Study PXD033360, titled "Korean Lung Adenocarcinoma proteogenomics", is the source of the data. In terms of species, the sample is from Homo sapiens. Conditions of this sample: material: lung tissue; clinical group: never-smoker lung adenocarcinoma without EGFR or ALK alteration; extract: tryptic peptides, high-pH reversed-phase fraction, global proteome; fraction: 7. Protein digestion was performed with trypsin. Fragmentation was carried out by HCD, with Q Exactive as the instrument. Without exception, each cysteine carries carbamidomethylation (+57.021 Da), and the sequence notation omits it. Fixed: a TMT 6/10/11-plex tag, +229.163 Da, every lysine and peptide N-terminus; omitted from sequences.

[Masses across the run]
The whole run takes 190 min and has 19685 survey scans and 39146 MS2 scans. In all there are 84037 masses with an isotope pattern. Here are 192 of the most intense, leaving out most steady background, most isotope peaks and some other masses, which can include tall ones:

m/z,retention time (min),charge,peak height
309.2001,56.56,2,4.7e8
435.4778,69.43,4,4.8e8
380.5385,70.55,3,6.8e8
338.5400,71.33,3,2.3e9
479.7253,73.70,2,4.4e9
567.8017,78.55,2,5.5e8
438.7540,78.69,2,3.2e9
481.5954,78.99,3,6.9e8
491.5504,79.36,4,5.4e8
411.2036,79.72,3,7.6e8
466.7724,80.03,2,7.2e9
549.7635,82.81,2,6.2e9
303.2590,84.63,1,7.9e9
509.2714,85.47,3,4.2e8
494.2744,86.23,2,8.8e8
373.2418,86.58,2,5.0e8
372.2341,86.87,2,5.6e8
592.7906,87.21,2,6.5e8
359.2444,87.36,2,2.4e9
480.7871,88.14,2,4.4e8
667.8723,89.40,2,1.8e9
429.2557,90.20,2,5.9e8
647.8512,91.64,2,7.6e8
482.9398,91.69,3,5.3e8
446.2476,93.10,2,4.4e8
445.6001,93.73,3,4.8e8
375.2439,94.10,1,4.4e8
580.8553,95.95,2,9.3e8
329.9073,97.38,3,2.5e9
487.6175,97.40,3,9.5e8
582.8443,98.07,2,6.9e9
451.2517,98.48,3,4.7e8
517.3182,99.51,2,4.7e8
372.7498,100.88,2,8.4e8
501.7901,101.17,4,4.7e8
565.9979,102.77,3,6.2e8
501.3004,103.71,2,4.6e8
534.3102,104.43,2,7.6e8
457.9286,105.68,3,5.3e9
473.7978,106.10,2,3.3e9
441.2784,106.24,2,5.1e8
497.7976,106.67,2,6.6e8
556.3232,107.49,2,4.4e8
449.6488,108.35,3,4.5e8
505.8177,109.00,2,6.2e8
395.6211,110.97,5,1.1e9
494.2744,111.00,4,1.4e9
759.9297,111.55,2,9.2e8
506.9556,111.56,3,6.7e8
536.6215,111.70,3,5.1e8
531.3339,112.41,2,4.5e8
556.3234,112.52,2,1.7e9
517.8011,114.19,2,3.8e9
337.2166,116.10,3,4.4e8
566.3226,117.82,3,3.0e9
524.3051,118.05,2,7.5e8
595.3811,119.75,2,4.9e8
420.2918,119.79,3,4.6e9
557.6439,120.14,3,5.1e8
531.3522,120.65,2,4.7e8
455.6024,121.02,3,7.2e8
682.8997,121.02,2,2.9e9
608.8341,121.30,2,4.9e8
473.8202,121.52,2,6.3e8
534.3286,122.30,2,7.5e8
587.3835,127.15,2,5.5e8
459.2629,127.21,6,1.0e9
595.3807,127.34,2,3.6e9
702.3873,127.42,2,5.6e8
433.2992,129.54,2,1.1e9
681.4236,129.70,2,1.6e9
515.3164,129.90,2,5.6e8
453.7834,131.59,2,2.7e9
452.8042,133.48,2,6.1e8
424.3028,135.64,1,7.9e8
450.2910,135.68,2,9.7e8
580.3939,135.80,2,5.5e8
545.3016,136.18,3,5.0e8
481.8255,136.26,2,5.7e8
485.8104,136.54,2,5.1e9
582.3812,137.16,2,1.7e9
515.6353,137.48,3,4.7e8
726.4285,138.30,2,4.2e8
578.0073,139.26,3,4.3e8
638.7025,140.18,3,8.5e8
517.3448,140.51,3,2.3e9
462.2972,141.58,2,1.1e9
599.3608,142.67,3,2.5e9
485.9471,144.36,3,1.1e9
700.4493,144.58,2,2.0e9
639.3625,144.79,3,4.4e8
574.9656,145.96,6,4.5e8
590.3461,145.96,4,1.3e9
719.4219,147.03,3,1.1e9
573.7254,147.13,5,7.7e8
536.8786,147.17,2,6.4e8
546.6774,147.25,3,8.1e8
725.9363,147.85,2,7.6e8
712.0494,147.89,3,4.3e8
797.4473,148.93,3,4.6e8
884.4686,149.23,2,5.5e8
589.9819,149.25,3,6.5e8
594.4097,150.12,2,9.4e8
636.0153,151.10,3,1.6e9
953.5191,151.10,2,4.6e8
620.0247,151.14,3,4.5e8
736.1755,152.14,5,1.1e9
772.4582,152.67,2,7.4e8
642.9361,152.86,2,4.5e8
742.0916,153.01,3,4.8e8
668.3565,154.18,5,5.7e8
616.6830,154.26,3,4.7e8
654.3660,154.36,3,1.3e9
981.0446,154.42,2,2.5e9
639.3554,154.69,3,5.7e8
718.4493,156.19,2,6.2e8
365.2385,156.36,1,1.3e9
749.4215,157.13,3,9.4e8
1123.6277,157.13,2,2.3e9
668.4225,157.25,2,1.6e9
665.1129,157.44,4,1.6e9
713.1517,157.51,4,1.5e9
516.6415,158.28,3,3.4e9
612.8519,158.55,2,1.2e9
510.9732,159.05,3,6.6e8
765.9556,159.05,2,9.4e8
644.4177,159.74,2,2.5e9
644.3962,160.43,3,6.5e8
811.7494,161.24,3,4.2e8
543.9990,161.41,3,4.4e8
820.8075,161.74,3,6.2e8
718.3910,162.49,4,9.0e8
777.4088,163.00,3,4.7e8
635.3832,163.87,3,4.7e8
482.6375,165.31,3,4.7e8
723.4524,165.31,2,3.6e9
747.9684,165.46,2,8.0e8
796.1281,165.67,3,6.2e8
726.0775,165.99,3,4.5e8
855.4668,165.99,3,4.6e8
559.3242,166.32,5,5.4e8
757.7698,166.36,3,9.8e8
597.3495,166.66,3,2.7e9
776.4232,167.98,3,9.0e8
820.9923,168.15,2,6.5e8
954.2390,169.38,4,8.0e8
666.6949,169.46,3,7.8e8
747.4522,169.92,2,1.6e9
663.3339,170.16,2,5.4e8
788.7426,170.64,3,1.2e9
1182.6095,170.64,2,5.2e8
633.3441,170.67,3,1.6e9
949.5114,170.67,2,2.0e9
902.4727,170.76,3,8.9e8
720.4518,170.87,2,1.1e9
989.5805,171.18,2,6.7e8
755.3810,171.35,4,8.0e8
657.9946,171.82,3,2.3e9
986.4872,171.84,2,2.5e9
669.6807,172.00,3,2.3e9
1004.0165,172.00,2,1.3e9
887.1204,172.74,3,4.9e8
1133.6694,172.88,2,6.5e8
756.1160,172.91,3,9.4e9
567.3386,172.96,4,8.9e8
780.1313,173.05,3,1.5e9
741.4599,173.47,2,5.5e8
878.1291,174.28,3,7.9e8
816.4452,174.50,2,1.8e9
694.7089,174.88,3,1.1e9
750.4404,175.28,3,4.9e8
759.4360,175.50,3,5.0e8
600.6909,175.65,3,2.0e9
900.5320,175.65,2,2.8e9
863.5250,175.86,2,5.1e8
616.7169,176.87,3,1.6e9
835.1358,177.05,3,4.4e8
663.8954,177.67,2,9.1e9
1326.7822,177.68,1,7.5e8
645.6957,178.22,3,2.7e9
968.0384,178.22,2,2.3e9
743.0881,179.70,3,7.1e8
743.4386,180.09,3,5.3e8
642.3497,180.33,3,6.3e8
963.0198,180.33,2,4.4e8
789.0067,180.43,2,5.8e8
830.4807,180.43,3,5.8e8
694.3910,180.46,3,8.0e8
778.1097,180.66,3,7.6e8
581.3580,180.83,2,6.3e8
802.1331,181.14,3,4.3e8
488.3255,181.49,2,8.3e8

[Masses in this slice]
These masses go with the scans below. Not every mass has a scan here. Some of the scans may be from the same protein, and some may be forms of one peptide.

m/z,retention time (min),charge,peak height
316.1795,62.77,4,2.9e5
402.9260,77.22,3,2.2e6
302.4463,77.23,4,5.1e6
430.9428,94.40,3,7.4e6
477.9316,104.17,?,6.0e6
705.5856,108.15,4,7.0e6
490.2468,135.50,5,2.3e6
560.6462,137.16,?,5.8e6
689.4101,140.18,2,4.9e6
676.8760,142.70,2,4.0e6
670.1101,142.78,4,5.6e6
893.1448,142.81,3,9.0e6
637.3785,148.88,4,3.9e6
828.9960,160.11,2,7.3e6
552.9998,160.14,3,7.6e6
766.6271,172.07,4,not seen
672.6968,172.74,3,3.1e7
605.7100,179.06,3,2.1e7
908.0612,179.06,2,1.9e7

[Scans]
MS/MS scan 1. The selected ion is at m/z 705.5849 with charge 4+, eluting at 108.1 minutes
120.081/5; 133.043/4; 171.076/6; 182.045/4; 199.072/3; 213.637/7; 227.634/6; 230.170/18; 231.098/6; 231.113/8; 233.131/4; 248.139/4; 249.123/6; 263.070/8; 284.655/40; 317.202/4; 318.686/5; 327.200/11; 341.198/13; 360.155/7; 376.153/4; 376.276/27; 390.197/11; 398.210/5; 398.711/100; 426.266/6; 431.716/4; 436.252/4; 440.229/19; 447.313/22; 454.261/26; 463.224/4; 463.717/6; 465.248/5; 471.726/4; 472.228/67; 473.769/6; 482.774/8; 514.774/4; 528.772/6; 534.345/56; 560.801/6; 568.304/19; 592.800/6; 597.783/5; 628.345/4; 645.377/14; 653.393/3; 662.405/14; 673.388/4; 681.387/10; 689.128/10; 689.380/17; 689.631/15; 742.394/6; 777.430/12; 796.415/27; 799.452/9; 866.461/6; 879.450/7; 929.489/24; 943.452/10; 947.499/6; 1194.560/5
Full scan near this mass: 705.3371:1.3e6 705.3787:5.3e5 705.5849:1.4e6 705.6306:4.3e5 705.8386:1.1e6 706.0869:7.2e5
Identified fragments:
ion	m/z
y(1) +K	376.28
y(2) +A	447.31
y(3) +S	534.35
y(4) +Q	662.41
y(5) +D	777.43
b(1) +S	317.20
b(2) +H	454.26
b(2)^2+	227.63
b(3) +N	568.30
b(3)^2+	284.66
b(4) +L	681.39
b(4)^2+	341.20
b(5) +D	796.42
b(5)^2+	398.71
b(6) +M[+15.9949]	943.45
b(6)^2+	472.23
b(7)^2+ +I	528.77
b(8)^2+ +Q	592.80
y(4)-NH3	645.38
y(7)-CH4SO	947.50
y(9)-CH4SO	1194.56
b(2)-H2O	436.25
b(5)-NH3^2+	390.20
b(6)-CH4SO	879.45
b(6)-H2O^2+	463.22
b(6)-NH3^2+	463.72
a(2)	426.27
a(4)	653.39
TE internal	231.10
FT-H2O internal	231.11
FT internal	249.12
DM[+15.9949] internal	263.07
LDM[+15.9949] internal	376.15
imm(F)	120.08
imm(C(cam))	133.04
tag ion	230.17
Shortlist:
1. SHNLDM[+15.9949]IQFTESCSM[+15.9949]DQSAK (prob. 99%)
Source protein: Cathepsin E (CTSE, P14091)

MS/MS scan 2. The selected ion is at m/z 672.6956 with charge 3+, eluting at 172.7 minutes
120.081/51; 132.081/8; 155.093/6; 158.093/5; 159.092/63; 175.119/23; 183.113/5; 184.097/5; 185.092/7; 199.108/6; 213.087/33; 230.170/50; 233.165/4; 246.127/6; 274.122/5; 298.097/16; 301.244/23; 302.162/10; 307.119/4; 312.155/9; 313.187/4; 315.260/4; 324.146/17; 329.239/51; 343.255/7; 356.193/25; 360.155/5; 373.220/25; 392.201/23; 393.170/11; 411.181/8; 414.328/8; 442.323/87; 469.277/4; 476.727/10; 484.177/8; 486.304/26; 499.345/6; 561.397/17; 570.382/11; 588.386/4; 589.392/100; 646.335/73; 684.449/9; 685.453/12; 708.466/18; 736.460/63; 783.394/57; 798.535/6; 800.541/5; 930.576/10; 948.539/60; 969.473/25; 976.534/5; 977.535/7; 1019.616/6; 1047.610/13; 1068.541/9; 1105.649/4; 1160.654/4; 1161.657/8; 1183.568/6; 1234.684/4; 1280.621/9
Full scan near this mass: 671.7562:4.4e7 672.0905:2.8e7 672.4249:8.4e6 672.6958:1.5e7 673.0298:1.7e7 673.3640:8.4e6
Identified fragments:
ion	m/z
y(1) +R	175.12
y(3) +PT	373.22
y(4) +L	486.30
y(5) +C	646.34
y(6) +H	783.39
y(6)^2+	392.20
y(7) +W	969.47
y(8) +V	1068.54
y(9) +D	1183.57
y(10) +P	1280.62
b(1) +V	329.24
b(2) +L	442.32
b(3) +F	589.39
b(4) +F	736.46
b(6) +PD	948.54
b(7) +V	1047.61
y(1)-NH3	158.09
y(3)-NH3	356.19
y(4)-NH3	469.28
y(7)-NH3^2+	476.73
a(1)	301.24
a(2)	414.33
a(3)	561.40
a(4)	708.47
a(7)	1019.62
PD-CO internal	185.09
PT internal	199.11
PD internal	213.09
CL-CO internal	246.13
CL internal	274.12
HC internal	298.10
PDV internal	312.16
WH internal	324.15
FPD internal	360.16
HCL internal	411.18
WHC internal	484.18
imm(F)	120.08
imm(W)	159.09
tag ion	230.17
Shortlist:
1. VLFFPDVWHCLPTR (prob. 99%)
Source protein: Cell division cycle and apoptosis regulator protein 1 (CCAR1, Q8IX12)

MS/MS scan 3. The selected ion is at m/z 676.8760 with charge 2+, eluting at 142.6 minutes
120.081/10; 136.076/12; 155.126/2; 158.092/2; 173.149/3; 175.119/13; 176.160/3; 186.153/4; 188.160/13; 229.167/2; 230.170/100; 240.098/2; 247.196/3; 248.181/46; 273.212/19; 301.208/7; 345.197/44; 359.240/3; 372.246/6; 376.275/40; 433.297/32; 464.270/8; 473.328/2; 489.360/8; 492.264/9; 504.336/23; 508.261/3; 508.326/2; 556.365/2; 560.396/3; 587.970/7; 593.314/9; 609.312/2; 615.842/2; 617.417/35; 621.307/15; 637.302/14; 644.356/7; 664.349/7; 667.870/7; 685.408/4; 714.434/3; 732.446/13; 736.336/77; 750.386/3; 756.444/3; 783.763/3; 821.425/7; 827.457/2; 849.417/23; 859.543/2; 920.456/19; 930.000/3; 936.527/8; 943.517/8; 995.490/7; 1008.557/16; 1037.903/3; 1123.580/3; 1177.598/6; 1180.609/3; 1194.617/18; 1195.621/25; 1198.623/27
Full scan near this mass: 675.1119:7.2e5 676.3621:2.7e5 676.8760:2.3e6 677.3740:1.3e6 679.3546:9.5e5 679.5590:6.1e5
Identified fragments:
ion	m/z
y(1) +K	376.28
y(2) +G	433.30
y(3) +A	504.34
y(4) +L	617.42
y(5) +D	732.45
y(7) +FE	1008.56
b(1) +D	345.20
b(2) +F	492.26
b(3) +E	621.31
b(4) +D	736.34
b(5) +L	849.42
b(6) +A	920.46
y(5)-H2O	714.43
a(2)	464.27
a(3)	593.31
a(5)	821.43
precursor-H2O^2+	667.87
imm(F)	120.08
tag ion	230.17
Shortlist:
1. DFEDLAGK (prob. 99%)
Source protein: tRNA (guanine(6)-N(2))-methyltransferase THUMP3 (THUMPD3, Q9BV44)

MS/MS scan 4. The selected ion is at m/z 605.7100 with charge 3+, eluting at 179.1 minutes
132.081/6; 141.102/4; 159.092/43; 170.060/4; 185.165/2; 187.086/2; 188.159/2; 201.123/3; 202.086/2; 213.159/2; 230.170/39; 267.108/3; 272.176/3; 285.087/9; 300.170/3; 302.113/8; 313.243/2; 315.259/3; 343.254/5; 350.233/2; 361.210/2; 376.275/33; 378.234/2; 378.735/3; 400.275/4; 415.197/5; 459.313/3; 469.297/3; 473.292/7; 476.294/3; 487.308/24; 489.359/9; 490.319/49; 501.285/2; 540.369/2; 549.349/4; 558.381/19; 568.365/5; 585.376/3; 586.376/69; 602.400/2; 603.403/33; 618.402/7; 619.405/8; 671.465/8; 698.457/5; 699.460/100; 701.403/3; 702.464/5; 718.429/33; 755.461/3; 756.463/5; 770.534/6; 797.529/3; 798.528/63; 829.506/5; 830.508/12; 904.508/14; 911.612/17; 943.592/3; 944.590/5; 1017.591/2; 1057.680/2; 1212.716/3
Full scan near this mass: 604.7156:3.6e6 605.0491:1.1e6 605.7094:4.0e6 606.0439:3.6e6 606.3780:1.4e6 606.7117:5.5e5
Identified fragments:
ion	m/z
y(1) +K	376.28
y(2) +N	490.32
y(3) +I	603.40
y(4) +D	718.43
y(5) +W	904.51
y(6) +L	1017.59
b(1) +L	343.25
b(2) +G	400.28
b(3) +S	487.31
b(4) +V	586.38
b(5) +L	699.46
b(6) +V	798.53
b(7) +L	911.61
b(9) +WD	1212.72
y(2)-NH3	473.29
y(4)-NH3	701.40
b(3)-H2O	469.30
b(4)-H2O	568.37
a(1)	315.26
a(3)	459.31
a(4)	558.38
a(5)	671.47
a(6)	770.53
VL-CO internal	185.17
VL internal	213.16
LW-CO internal	272.18
LW internal	300.17
WD internal	302.11
LWD internal	415.20
imm(W)	159.09
tag ion	230.17
Shortlist:
1. LGSVLVLWDINK (prob. 99%)
Source protein: Epidermal retinol dehydrogenase 2 (SDR16C5, Q8N3Y7)

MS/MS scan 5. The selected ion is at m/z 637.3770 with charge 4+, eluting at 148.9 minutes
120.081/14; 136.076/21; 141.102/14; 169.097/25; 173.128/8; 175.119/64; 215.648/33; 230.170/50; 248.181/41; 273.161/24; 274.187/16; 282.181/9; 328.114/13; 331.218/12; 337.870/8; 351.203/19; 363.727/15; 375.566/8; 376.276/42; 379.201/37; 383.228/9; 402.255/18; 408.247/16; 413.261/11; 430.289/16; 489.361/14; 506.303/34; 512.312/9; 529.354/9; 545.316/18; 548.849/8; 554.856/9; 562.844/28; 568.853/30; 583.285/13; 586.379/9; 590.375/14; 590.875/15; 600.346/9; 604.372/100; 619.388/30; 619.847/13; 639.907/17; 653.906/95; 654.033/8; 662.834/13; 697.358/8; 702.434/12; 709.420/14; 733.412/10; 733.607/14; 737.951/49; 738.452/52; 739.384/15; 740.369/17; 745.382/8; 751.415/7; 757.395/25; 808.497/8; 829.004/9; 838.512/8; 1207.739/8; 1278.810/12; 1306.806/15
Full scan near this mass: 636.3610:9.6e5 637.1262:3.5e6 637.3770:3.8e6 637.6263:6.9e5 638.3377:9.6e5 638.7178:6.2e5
Identified fragments:
ion	m/z
y(1) +R	175.12
y(3) +VR	430.29
y(3)^2+	215.65
y(4) +D	545.32
y(4)^2+	273.16
y(6) +PD	757.40
y(6)^2+	379.20
y(11)^2+	619.85
b(1) +T	331.22
b(2) +A	402.26
b(5)^2+ +PAR	363.73
b(6)^2+ +V	413.26
b(8)^2+ +PT	512.31
b(9)^2+ +L	568.85
b(10) +A	1207.74
b(10)^2+	604.37
b(11) +V	1306.81
b(11)^2+	653.91
b(12)^2+ +P	702.43
b(13)^2+ +A	737.95
y(6)-H2O	739.38
y(6)-NH3	740.37
b(5)-NH3	709.42
b(15)-H2O^2+	829.00
a(11)	1278.81
AP-CO internal	141.10
AP internal	169.10
PAI internal	282.18
PDD internal	328.11
PTLA internal	383.23
PDDVR internal	583.29
tag ion	230.17
b(13)^2+ M+1	738.45
Shortlist:
1. TAPARVPTLAVPAISLPDDVRR selected as M+2 (prob. 98%)
Source protein: DNA (cytosine-5)-methyltransferase 1 (DNMT1, P26358)

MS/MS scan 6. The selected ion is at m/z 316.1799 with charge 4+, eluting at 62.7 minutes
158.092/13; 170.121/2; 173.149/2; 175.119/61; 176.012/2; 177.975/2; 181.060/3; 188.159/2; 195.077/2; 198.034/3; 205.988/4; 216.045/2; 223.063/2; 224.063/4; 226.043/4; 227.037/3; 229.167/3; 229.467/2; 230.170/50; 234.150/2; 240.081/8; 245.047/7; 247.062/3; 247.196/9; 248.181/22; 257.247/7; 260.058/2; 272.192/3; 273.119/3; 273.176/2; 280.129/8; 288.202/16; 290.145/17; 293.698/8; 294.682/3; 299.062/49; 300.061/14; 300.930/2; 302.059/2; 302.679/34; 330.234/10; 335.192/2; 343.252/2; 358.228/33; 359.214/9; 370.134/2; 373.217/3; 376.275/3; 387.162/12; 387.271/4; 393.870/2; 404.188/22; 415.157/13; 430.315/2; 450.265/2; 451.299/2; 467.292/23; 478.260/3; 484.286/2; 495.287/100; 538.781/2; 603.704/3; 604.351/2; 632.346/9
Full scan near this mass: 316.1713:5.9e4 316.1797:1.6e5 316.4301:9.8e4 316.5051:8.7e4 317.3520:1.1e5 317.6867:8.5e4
Identified fragments:
ion	m/z
y(1) +R	175.12
y(2) +D	290.15
y(3) +N	404.19
b(1) +Q	358.23
b(2) +H	495.29
b(3) +H	632.35
b(4)^2+ +L	373.22
y(1)-NH3	158.09
y(2)-NH3	273.12
y(3)-NH3	387.16
b(2)-NH3	478.26
a(1)	330.23
a(2)	467.29
a(3)	604.35
tag ion	230.17
Shortlist:
1. QHHLLNDR (prob. 95%)
Source protein: Hamartin (TSC1, Q92574)

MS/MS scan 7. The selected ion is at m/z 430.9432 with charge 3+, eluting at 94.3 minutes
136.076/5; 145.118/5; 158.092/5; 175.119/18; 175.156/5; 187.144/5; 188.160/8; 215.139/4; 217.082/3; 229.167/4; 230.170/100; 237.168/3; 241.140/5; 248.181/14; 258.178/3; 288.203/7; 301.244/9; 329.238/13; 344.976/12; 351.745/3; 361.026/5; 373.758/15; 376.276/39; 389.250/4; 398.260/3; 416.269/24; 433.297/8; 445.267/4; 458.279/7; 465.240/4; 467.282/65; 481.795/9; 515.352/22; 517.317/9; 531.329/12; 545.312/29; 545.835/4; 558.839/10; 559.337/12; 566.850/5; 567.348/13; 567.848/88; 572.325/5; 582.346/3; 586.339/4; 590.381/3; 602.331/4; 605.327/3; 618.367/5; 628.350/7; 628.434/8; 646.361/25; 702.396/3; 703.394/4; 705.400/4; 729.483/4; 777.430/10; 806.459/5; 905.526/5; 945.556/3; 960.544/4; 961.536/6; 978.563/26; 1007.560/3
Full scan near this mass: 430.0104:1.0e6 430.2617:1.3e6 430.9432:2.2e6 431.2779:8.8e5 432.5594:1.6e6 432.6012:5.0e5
Identified fragments:
ion	m/z
y(1) +K	376.28
y(4)^2+ +TIR	373.76
y(6)^2+ +SE	481.80
b(1) +V	329.24
b(2) +S	416.27
b(3) +E	545.31
b(4) +T	646.36
b(6)^2+ +IR	458.28
y(2)-NH3	515.35
y(2)-NH3^2+	258.18
y(3)-NH3	628.43
y(4)-NH3	729.48
y(6)-NH3	945.56
b(2)-H2O	398.26
b(4)-H2O	628.35
a(1)	301.24
a(3)	517.32
a(4)	618.37
tag ion	230.17
Shortlist:
1. VSETIRK (prob. 95%)
Source protein: Sodium-dependent phosphate transporter 1 (SLC20A1, Q8WUM9)

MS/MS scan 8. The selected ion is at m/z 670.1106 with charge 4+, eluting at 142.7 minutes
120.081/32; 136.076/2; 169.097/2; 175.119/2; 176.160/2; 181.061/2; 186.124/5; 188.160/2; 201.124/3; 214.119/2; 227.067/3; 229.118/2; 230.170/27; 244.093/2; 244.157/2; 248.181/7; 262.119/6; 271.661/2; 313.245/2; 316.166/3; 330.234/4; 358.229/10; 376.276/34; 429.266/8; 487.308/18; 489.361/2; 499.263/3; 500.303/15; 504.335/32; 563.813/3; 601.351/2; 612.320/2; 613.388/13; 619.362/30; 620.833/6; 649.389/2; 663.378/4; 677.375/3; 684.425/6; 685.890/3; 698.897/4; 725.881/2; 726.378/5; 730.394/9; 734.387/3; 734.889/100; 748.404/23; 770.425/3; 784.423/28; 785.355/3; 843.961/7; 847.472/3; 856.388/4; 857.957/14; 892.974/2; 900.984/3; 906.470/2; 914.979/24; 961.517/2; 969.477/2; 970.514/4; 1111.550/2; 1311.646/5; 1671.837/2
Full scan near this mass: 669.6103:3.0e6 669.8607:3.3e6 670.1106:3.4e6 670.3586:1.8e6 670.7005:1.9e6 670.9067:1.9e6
Identified fragments:
ion	m/z
y(1) +K	376.28
y(2) +Q	504.34
y(3) +D	619.36
y(4) +E	748.40
y(5) +V	847.47
y(6) +N	961.52
b(1) +Q	358.23
b(2) +A	429.27
b(3) +A	500.30
b(4) +L	613.39
b(5) +A	684.43
b(8) +GND	970.51
b(9)^2+ +R	563.81
b(10)^2+ +N	620.83
b(11)^2+ +I	677.38
b(12)^2+ +D	734.89
b(13)^2+ +V	784.42
b(14)^2+ +F	857.96
b(15)^2+ +N	914.98
y(2)-NH3	487.31
y(2)-NH3^2+	244.16
y(3)-H2O	601.35
y(4)-H2O	730.39
b(10)-NH3^2+	612.32
b(12)-H2O^2+	725.88
b(12)-NH3^2+	726.38
b(15)-NH3^2+	906.47
a(1)	330.23
NV-CO internal	186.12
ID-CO internal	201.12
NV internal	214.12
ID internal	229.12
DQ internal	244.09
FN internal	262.12
DRNI internal	499.26
imm(F)	120.08
tag ion	230.17
Shortlist:
1. QAALAGNDRNIDVFNVEDQK selected as M+2 (prob. 99%)
Source protein: Golgi membrane protein 1 (GOLM1, Q8NBJ4)

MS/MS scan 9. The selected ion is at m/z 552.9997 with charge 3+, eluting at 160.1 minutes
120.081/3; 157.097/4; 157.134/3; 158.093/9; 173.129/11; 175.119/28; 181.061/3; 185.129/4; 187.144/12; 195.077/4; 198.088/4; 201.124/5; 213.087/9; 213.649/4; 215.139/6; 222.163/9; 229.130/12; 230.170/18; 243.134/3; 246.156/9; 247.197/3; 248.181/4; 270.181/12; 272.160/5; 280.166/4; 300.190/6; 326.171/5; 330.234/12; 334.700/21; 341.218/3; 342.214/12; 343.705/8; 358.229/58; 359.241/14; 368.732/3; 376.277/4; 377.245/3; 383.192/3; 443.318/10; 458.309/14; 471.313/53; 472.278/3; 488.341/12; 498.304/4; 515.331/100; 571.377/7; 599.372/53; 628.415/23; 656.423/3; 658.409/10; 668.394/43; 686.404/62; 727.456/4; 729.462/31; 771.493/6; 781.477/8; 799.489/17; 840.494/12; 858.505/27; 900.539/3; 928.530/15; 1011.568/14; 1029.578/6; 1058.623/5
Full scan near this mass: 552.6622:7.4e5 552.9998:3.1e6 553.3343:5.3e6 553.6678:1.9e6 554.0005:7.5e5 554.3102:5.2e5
Identified fragments:
ion	m/z
y(1) +R	175.12
y(2) +A	246.16
y(3) +L	359.24
y(4) +V	458.31
y(5) +G	515.33
y(6) +L	628.42
y(7) +T	729.46
y(8) +E	858.51
y(10) +SL	1058.62
b(1) +Q	358.23
b(2) +I	471.31
b(3) +Q	599.37
b(4) +S	686.40
b(5) +L	799.49
b(6) +E	928.53
b(7) +T	1029.58
y(1)-NH3	158.09
y(2)-NH3	229.13
y(3)-NH3	342.21
y(5)-NH3	498.30
y(8)-H2O	840.49
b(4)-H2O	668.39
b(5)-H2O	781.48
b(7)-H2O	1011.57
a(1)	330.23
a(2)	443.32
a(3)	571.38
a(4)	658.41
a(5)	771.49
a(6)	900.54
GV internal	157.10
LA-CO internal	157.13
SL-CO internal	173.13
LA internal	185.13
TL-CO internal	187.14
SL internal	201.12
TL internal	215.14
LE internal	243.13
LGV internal	270.18
TLG internal	272.16
GVLA internal	341.22
tag ion	230.17
Shortlist:
1. QIQSLETLGVLAR (prob. 99%)
Source protein: Importin-4 (IPO4, Q8TEX9)

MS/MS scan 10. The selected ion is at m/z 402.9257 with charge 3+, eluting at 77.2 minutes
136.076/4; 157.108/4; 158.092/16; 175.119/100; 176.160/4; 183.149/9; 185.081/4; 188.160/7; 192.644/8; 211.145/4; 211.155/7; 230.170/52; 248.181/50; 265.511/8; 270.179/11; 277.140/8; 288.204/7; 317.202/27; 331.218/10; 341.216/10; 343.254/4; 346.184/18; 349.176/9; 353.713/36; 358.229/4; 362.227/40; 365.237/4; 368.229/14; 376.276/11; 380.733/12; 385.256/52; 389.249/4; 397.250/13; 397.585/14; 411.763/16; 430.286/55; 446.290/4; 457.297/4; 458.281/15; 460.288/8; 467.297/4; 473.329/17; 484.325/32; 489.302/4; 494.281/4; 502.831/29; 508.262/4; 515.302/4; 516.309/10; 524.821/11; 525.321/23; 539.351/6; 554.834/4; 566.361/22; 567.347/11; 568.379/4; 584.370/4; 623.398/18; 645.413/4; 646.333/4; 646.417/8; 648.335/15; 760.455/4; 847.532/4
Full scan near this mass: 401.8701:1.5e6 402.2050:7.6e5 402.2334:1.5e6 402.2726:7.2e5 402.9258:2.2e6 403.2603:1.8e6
Identified fragments:
ion	m/z
y(1) +R	175.12
y(2) +L	288.20
y(3) +P	385.26
y(4) +V	484.33
y(6)^2+ +HR	389.25
b(1) +S	317.20
b(2) +L	430.29
b(3) +H	567.35
b(4)^2+ +R	362.23
b(5)^2+ +V	411.76
b(6)^2+ +P	460.29
y(1)-H2O	157.11
y(1)-NH3	158.09
y(3)-NH3	368.23
y(4)-NH3	467.30
y(5)-NH3	623.40
y(6)-NH3	760.46
y(6)-NH3^2+	380.73
b(4)-NH3^2+	353.71
a(3)	539.35
precursor-NH3^3+	397.25
PL-CO internal	183.15
PL internal	211.15
tag ion	230.17
precursor-NH3^3+ M+1	397.59
Shortlist:
1. SLHRVPLR (prob. 99%)
Source protein: Cathepsin E (CTSE, P14091)

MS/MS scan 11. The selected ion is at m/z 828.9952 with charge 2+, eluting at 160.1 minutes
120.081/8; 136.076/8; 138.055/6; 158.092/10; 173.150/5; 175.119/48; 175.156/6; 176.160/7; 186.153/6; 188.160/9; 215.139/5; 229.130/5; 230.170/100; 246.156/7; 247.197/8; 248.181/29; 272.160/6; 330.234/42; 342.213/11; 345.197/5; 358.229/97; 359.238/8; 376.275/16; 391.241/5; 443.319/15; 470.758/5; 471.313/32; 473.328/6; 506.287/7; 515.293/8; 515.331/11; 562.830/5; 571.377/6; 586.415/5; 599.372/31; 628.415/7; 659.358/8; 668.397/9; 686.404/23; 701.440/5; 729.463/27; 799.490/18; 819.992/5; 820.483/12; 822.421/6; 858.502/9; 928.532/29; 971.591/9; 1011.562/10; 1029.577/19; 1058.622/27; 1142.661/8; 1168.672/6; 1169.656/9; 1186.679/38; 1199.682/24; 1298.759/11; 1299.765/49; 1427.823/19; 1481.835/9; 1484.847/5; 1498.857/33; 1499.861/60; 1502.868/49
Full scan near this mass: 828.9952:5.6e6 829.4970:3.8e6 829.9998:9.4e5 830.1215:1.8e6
The same neutral mass as scan 9, at another charge and at about the same time. Recurring here: scan 9's y(1), y(2), y(3), y(5), y(6), y(7), y(8) and y(10).
Identified fragments:
ion	m/z
y(1) +R	175.12
y(2) +A	246.16
y(3) +L	359.24
y(5) +GV	515.33
y(6) +L	628.42
y(7) +T	729.46
y(8) +E	858.50
y(9) +L	971.59
y(10) +S	1058.62
y(11) +Q	1186.68
y(12) +I	1299.77
b(1) +Q	358.23
b(2) +I	471.31
b(3) +Q	599.37
b(4) +S	686.40
b(5) +L	799.49
b(6) +E	928.53
b(7) +T	1029.58
b(8) +L	1142.66
b(9) +G	1199.68
b(10) +V	1298.76
y(1)-NH3	158.09
y(2)-NH3	229.13
y(3)-NH3	342.21
y(11)-H2O	1168.67
y(11)-NH3	1169.66
b(4)-H2O	668.40
b(7)-H2O	1011.56
a(1)	330.23
a(2)	443.32
a(3)	571.38
precursor-H2O^2+	819.99
precursor-NH3^2+	820.48
TL internal	215.14
TLG internal	272.16
tag ion	230.17
Shortlist:
1. QIQSLETLGVLAR (prob. 99%)
Source protein: Importin-4 (IPO4, Q8TEX9)

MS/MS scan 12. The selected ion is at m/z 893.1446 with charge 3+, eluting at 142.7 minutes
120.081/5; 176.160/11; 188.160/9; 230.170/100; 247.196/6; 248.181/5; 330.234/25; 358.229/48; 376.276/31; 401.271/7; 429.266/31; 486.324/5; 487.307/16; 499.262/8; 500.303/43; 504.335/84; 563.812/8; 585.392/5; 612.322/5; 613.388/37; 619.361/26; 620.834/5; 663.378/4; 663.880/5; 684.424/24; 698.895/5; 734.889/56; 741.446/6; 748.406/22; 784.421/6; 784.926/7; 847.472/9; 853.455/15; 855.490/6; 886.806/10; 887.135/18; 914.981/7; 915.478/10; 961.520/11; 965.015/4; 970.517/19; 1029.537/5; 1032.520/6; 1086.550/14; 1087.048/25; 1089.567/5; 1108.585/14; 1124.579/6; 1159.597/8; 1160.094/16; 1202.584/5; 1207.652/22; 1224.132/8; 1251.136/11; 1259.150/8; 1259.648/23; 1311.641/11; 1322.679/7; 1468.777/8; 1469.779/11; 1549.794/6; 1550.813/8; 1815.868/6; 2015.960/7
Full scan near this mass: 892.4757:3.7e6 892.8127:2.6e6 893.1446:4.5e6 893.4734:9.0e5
Identified fragments:
ion	m/z
y(1) +K	376.28
y(2) +Q	504.34
y(3) +D	619.36
y(4) +E	748.41
y(5) +V	847.47
y(6) +N	961.52
y(7) +F	1108.59
y(8) +V	1207.65
y(9) +D	1322.68
y(11) +NI	1549.79
y(12)^2+ +R	853.46
y(19)^2+	1159.60
b(1) +Q	358.23
b(2) +A	429.27
b(3) +A	500.30
b(4) +L	613.39
b(5) +A	684.42
b(6) +G	741.45
b(7) +N	855.49
b(8) +D	970.52
b(9)^2+ +R	563.81
b(10)^2+ +N	620.83
b(12) +ID	1468.78
b(12)^2+	734.89
b(13)^2+ +V	784.42
b(15)^2+ +FN	914.98
b(18)^2+ +VED	1086.55
y(2)-H2O	486.32
y(2)-NH3	487.31
b(10)-NH3^2+	612.32
b(13)-NH3	1550.81
a(1)	330.23
a(2)	401.27
a(4)	585.39
precursor-NH3^3+	886.81
DRNI internal	499.26
imm(F)	120.08
tag ion	230.17
b(13)^2+ M+1	784.93
precursor-NH3^3+ M+1	887.14
b(15)^2+ M+1	915.48
b(18)^2+ M+1	1087.05
y(19)^2+ M+1	1160.09
b(12) M+1	1469.78
Shortlist:
1. QAALAGNDRNIDVFNVEDQK selected as M+2 (prob. 99%)
Source protein: Golgi membrane protein 1 (GOLM1, Q8NBJ4)

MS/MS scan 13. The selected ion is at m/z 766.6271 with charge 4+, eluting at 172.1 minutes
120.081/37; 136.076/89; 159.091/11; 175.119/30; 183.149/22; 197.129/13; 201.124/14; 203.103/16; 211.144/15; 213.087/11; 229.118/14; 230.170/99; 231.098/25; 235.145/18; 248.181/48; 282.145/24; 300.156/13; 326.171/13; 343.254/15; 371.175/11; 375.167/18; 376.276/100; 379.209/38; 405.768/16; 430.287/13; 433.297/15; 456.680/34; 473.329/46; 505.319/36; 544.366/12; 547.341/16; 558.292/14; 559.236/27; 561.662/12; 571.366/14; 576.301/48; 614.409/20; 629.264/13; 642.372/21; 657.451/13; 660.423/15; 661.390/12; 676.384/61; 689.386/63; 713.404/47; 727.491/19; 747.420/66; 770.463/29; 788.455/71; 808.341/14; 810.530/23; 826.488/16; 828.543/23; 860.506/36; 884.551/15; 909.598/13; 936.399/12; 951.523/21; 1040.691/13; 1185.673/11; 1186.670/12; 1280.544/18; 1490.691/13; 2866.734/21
Identified fragments:
ion	m/z
y(1) +R	175.12
y(3) +GF	379.21
b(4)	576.30
b(5) +I	689.39
b(6) +V	788.46
b(7) +Y	951.52
y(7)-CH4SO	808.34
y(8)-CH4SO	936.40
y(11)-CH4SO	1280.54
y(13)-CH4SO	1490.69
b(4)-H2O	558.29
a(5)	661.39
IDP internal	326.17
PIC internal	371.18
imm(F)	120.08
imm(Y)	136.08
tag ion	230.17
Shortlist:
1. AMGSIVYVTEIDPICALQACM[+15.9949]DGFR selected as M+1 (prob. 75%)
2. AMGSIVYVTEIDP[+15.9949]ICALQACMDGFR selected as M+1 (prob. 5%)
Source protein: Adenosylhomocysteinase 3 (AHCYL2, Q96HN2)

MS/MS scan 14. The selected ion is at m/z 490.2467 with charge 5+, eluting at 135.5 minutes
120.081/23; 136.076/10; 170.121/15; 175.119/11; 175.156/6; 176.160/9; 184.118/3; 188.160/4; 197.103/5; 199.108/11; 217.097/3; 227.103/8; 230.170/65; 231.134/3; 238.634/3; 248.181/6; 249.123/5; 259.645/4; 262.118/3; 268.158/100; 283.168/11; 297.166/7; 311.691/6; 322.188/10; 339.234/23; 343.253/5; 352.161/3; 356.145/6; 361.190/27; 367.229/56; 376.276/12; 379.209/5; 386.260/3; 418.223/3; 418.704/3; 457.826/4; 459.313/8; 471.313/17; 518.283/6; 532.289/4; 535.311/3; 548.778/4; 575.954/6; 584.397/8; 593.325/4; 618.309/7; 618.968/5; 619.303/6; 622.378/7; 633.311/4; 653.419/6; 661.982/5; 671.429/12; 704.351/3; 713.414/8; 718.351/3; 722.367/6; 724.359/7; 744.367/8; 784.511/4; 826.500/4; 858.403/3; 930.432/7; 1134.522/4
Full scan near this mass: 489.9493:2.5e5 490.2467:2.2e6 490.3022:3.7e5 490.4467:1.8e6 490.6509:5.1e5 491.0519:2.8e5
Identified fragments:
ion	m/z
y(1) +R	175.12
y(2) +F	322.19
y(4) +GR	535.31
y(4)^2+	268.16
y(6)^2+ +AD	361.19
y(7)^2+ +D	418.70
y(9)^2+ +FL	548.78
y(10)^3+ +R	418.22
y(14)^3+	575.95
y(15)^3+ +E	618.97
y(16)^3+ +E	661.98
b(1) +H	367.23
b(1)^2+	184.12
b(3) +PE	593.33
b(3)^2+	297.17
b(4) +E	722.37
y(3)-NH3^2+	231.13
y(4)-NH3	518.28
y(4)-NH3^2+	259.65
y(5)-NH3	633.31
y(12)-NH3^2+	724.36
b(4)-H2O	704.35
a(1)	339.23
PE-CO internal	199.11
PE internal	227.10
FN internal	262.12
PEE internal	356.15
DRFL internal	532.29
PDRFLD internal	744.37
imm(F)	120.08
tag ion	230.17
y(15)^3+ M+1	619.30
Shortlist:
1. HPEEFNPDRFLDADGRFR (prob. 99%)
Source protein: Cytochrome P450 2S1 (CYP2S1, Q96SQ9)

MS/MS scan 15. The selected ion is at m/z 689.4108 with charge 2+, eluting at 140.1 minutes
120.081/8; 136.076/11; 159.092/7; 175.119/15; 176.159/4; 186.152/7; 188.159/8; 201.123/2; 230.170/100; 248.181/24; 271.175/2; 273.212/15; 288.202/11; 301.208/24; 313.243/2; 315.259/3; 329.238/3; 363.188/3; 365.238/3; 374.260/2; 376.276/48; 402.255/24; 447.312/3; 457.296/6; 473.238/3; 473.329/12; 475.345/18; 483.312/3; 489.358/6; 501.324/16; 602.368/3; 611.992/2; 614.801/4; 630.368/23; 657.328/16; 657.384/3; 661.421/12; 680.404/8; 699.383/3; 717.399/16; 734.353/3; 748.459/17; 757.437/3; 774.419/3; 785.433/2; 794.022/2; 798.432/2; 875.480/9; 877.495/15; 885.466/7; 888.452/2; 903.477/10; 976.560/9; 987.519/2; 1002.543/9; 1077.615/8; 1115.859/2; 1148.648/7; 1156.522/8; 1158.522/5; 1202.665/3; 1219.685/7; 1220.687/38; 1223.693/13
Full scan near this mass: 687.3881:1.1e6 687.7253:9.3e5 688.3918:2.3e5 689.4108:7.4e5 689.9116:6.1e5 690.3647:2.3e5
Identified fragments:
ion	m/z
y(1) +K	376.28
y(2) +V	475.35
y(3) +W	661.42
y(4) +S	748.46
y(5) +E	877.50
y(6) +V	976.56
y(7) +T	1077.62
b(1) +A	301.21
b(2) +T	402.26
b(3) +V	501.32
b(4) +E	630.37
b(5) +S	717.40
b(6) +W	903.48
b(7) +V	1002.54
b(3)-H2O	483.31
b(5)-H2O	699.38
b(6)-H2O	885.47
a(1)	273.21
a(2)	374.26
a(3)	473.33
a(4)	602.37
a(6)	875.48
precursor-H2O^2+	680.40
TV internal	201.12
imm(W)	159.09
tag ion	230.17
Shortlist:
1. ATVESWVK (prob. 99%)
Source protein: Phosphatidate phosphatase LPIN2 (LPIN2, Q92539)

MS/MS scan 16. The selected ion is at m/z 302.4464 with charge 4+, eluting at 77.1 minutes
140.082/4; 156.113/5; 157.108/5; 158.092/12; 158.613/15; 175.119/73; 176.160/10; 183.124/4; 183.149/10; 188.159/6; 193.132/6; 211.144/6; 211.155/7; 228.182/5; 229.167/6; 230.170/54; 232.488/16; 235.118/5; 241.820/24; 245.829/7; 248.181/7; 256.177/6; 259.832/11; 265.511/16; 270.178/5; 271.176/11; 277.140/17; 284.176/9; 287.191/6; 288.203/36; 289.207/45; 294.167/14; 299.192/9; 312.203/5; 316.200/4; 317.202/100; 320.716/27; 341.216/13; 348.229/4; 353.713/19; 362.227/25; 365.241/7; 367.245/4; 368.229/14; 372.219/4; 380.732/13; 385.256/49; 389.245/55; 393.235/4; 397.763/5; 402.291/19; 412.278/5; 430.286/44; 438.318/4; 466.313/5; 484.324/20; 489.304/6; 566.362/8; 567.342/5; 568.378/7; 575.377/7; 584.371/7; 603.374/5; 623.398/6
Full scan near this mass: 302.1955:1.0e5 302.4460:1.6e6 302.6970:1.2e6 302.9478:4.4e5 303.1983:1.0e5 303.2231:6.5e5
Same neutral mass as scan 10, at another charge and at about the same time. The peaks in common include scan 10's b(2), b(3), b(4)^2+, y(1), y(2), y(3), y(4) and y(6)^2+.
Identified fragments:
ion	m/z
y(1) +R	175.12
y(2) +L	288.20
y(3) +P	385.26
y(3)^2+	193.13
y(4) +V	484.32
y(5)^2+ +R	320.72
y(6)^2+ +H	389.25
y(6)^3+	259.83
b(1) +S	317.20
b(2) +L	430.29
b(3) +H	567.34
b(3)^2+	284.18
b(4)^2+ +R	362.23
b(4)^3+	241.82
y(1)-H2O	157.11
y(1)-NH3	158.09
y(2)-NH3	271.18
y(3)-H2O	367.25
y(3)-NH3	368.23
y(4)-H2O	466.31
y(5)-NH3	623.40
y(5)-NH3^2+	312.20
y(6)-NH3^2+	380.73
b(2)-H2O	412.28
b(4)-NH3^2+	353.71
a(1)	289.21
a(2)	402.29
PL-CO internal	183.15
PL internal	211.14
RV-CO internal	228.18
RV internal	256.18
HR internal	294.17
HRV internal	393.24
tag ion	230.17
Shortlist:
1. SLHRVPLR (prob. 99%)
Source protein: Cathepsin E (CTSE, P14091)

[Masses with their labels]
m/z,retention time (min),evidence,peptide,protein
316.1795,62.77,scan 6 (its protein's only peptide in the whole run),QHHLLNDR,TSC1 (rests on one peptide)
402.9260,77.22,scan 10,SLHRVPLR,CTSE
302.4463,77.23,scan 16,SLHRVPLR,CTSE
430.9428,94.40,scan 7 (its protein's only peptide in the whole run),VSETIRK,SLC20A1 (rests on one peptide)
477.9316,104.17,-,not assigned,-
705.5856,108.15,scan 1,SHNLDM[+15.9949]IQFTESCSM[+15.9949]DQSAK,CTSE
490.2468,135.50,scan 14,HPEEFNPDRFLDADGRFR,CYP2S1
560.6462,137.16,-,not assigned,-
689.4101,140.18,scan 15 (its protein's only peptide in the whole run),ATVESWVK,LPIN2 (rests on one peptide)
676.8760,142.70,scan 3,DFEDLAGK,THUMPD3
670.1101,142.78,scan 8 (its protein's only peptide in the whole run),QAALAGNDRNIDVFNVEDQK selected as M+2,GOLM1 (rests on one peptide)
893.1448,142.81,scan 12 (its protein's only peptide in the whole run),QAALAGNDRNIDVFNVEDQK selected as M+2,GOLM1 (rests on one peptide)
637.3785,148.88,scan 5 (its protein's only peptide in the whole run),TAPARVPTLAVPAISLPDDVRR selected as M+2,DNMT1 (rests on one peptide)
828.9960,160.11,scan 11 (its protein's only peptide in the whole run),QIQSLETLGVLAR,IPO4 (rests on one peptide)
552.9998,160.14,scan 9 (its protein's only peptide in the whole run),QIQSLETLGVLAR,IPO4 (rests on one peptide)
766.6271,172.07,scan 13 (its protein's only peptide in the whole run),AMGSIVYVTEIDPICALQACM[+15.9949]DGFR selected as M+1 (site uncertain),AHCYL2 (rests on one peptide)
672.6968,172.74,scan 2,VLFFPDVWHCLPTR,CCAR1
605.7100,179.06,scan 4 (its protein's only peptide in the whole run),LGSVLVLWDINK,SDR16C5 (rests on one peptide)
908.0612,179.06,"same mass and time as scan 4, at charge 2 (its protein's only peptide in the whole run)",LGSVLVLWDINK,SDR16C5 (rests on one peptide)

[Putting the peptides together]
- Scans 1, 10 and 16: 2 peptides of Cathepsin E (CTSE, P14091). These scans cover residues 20-27 and 48-67 of its 396 residues.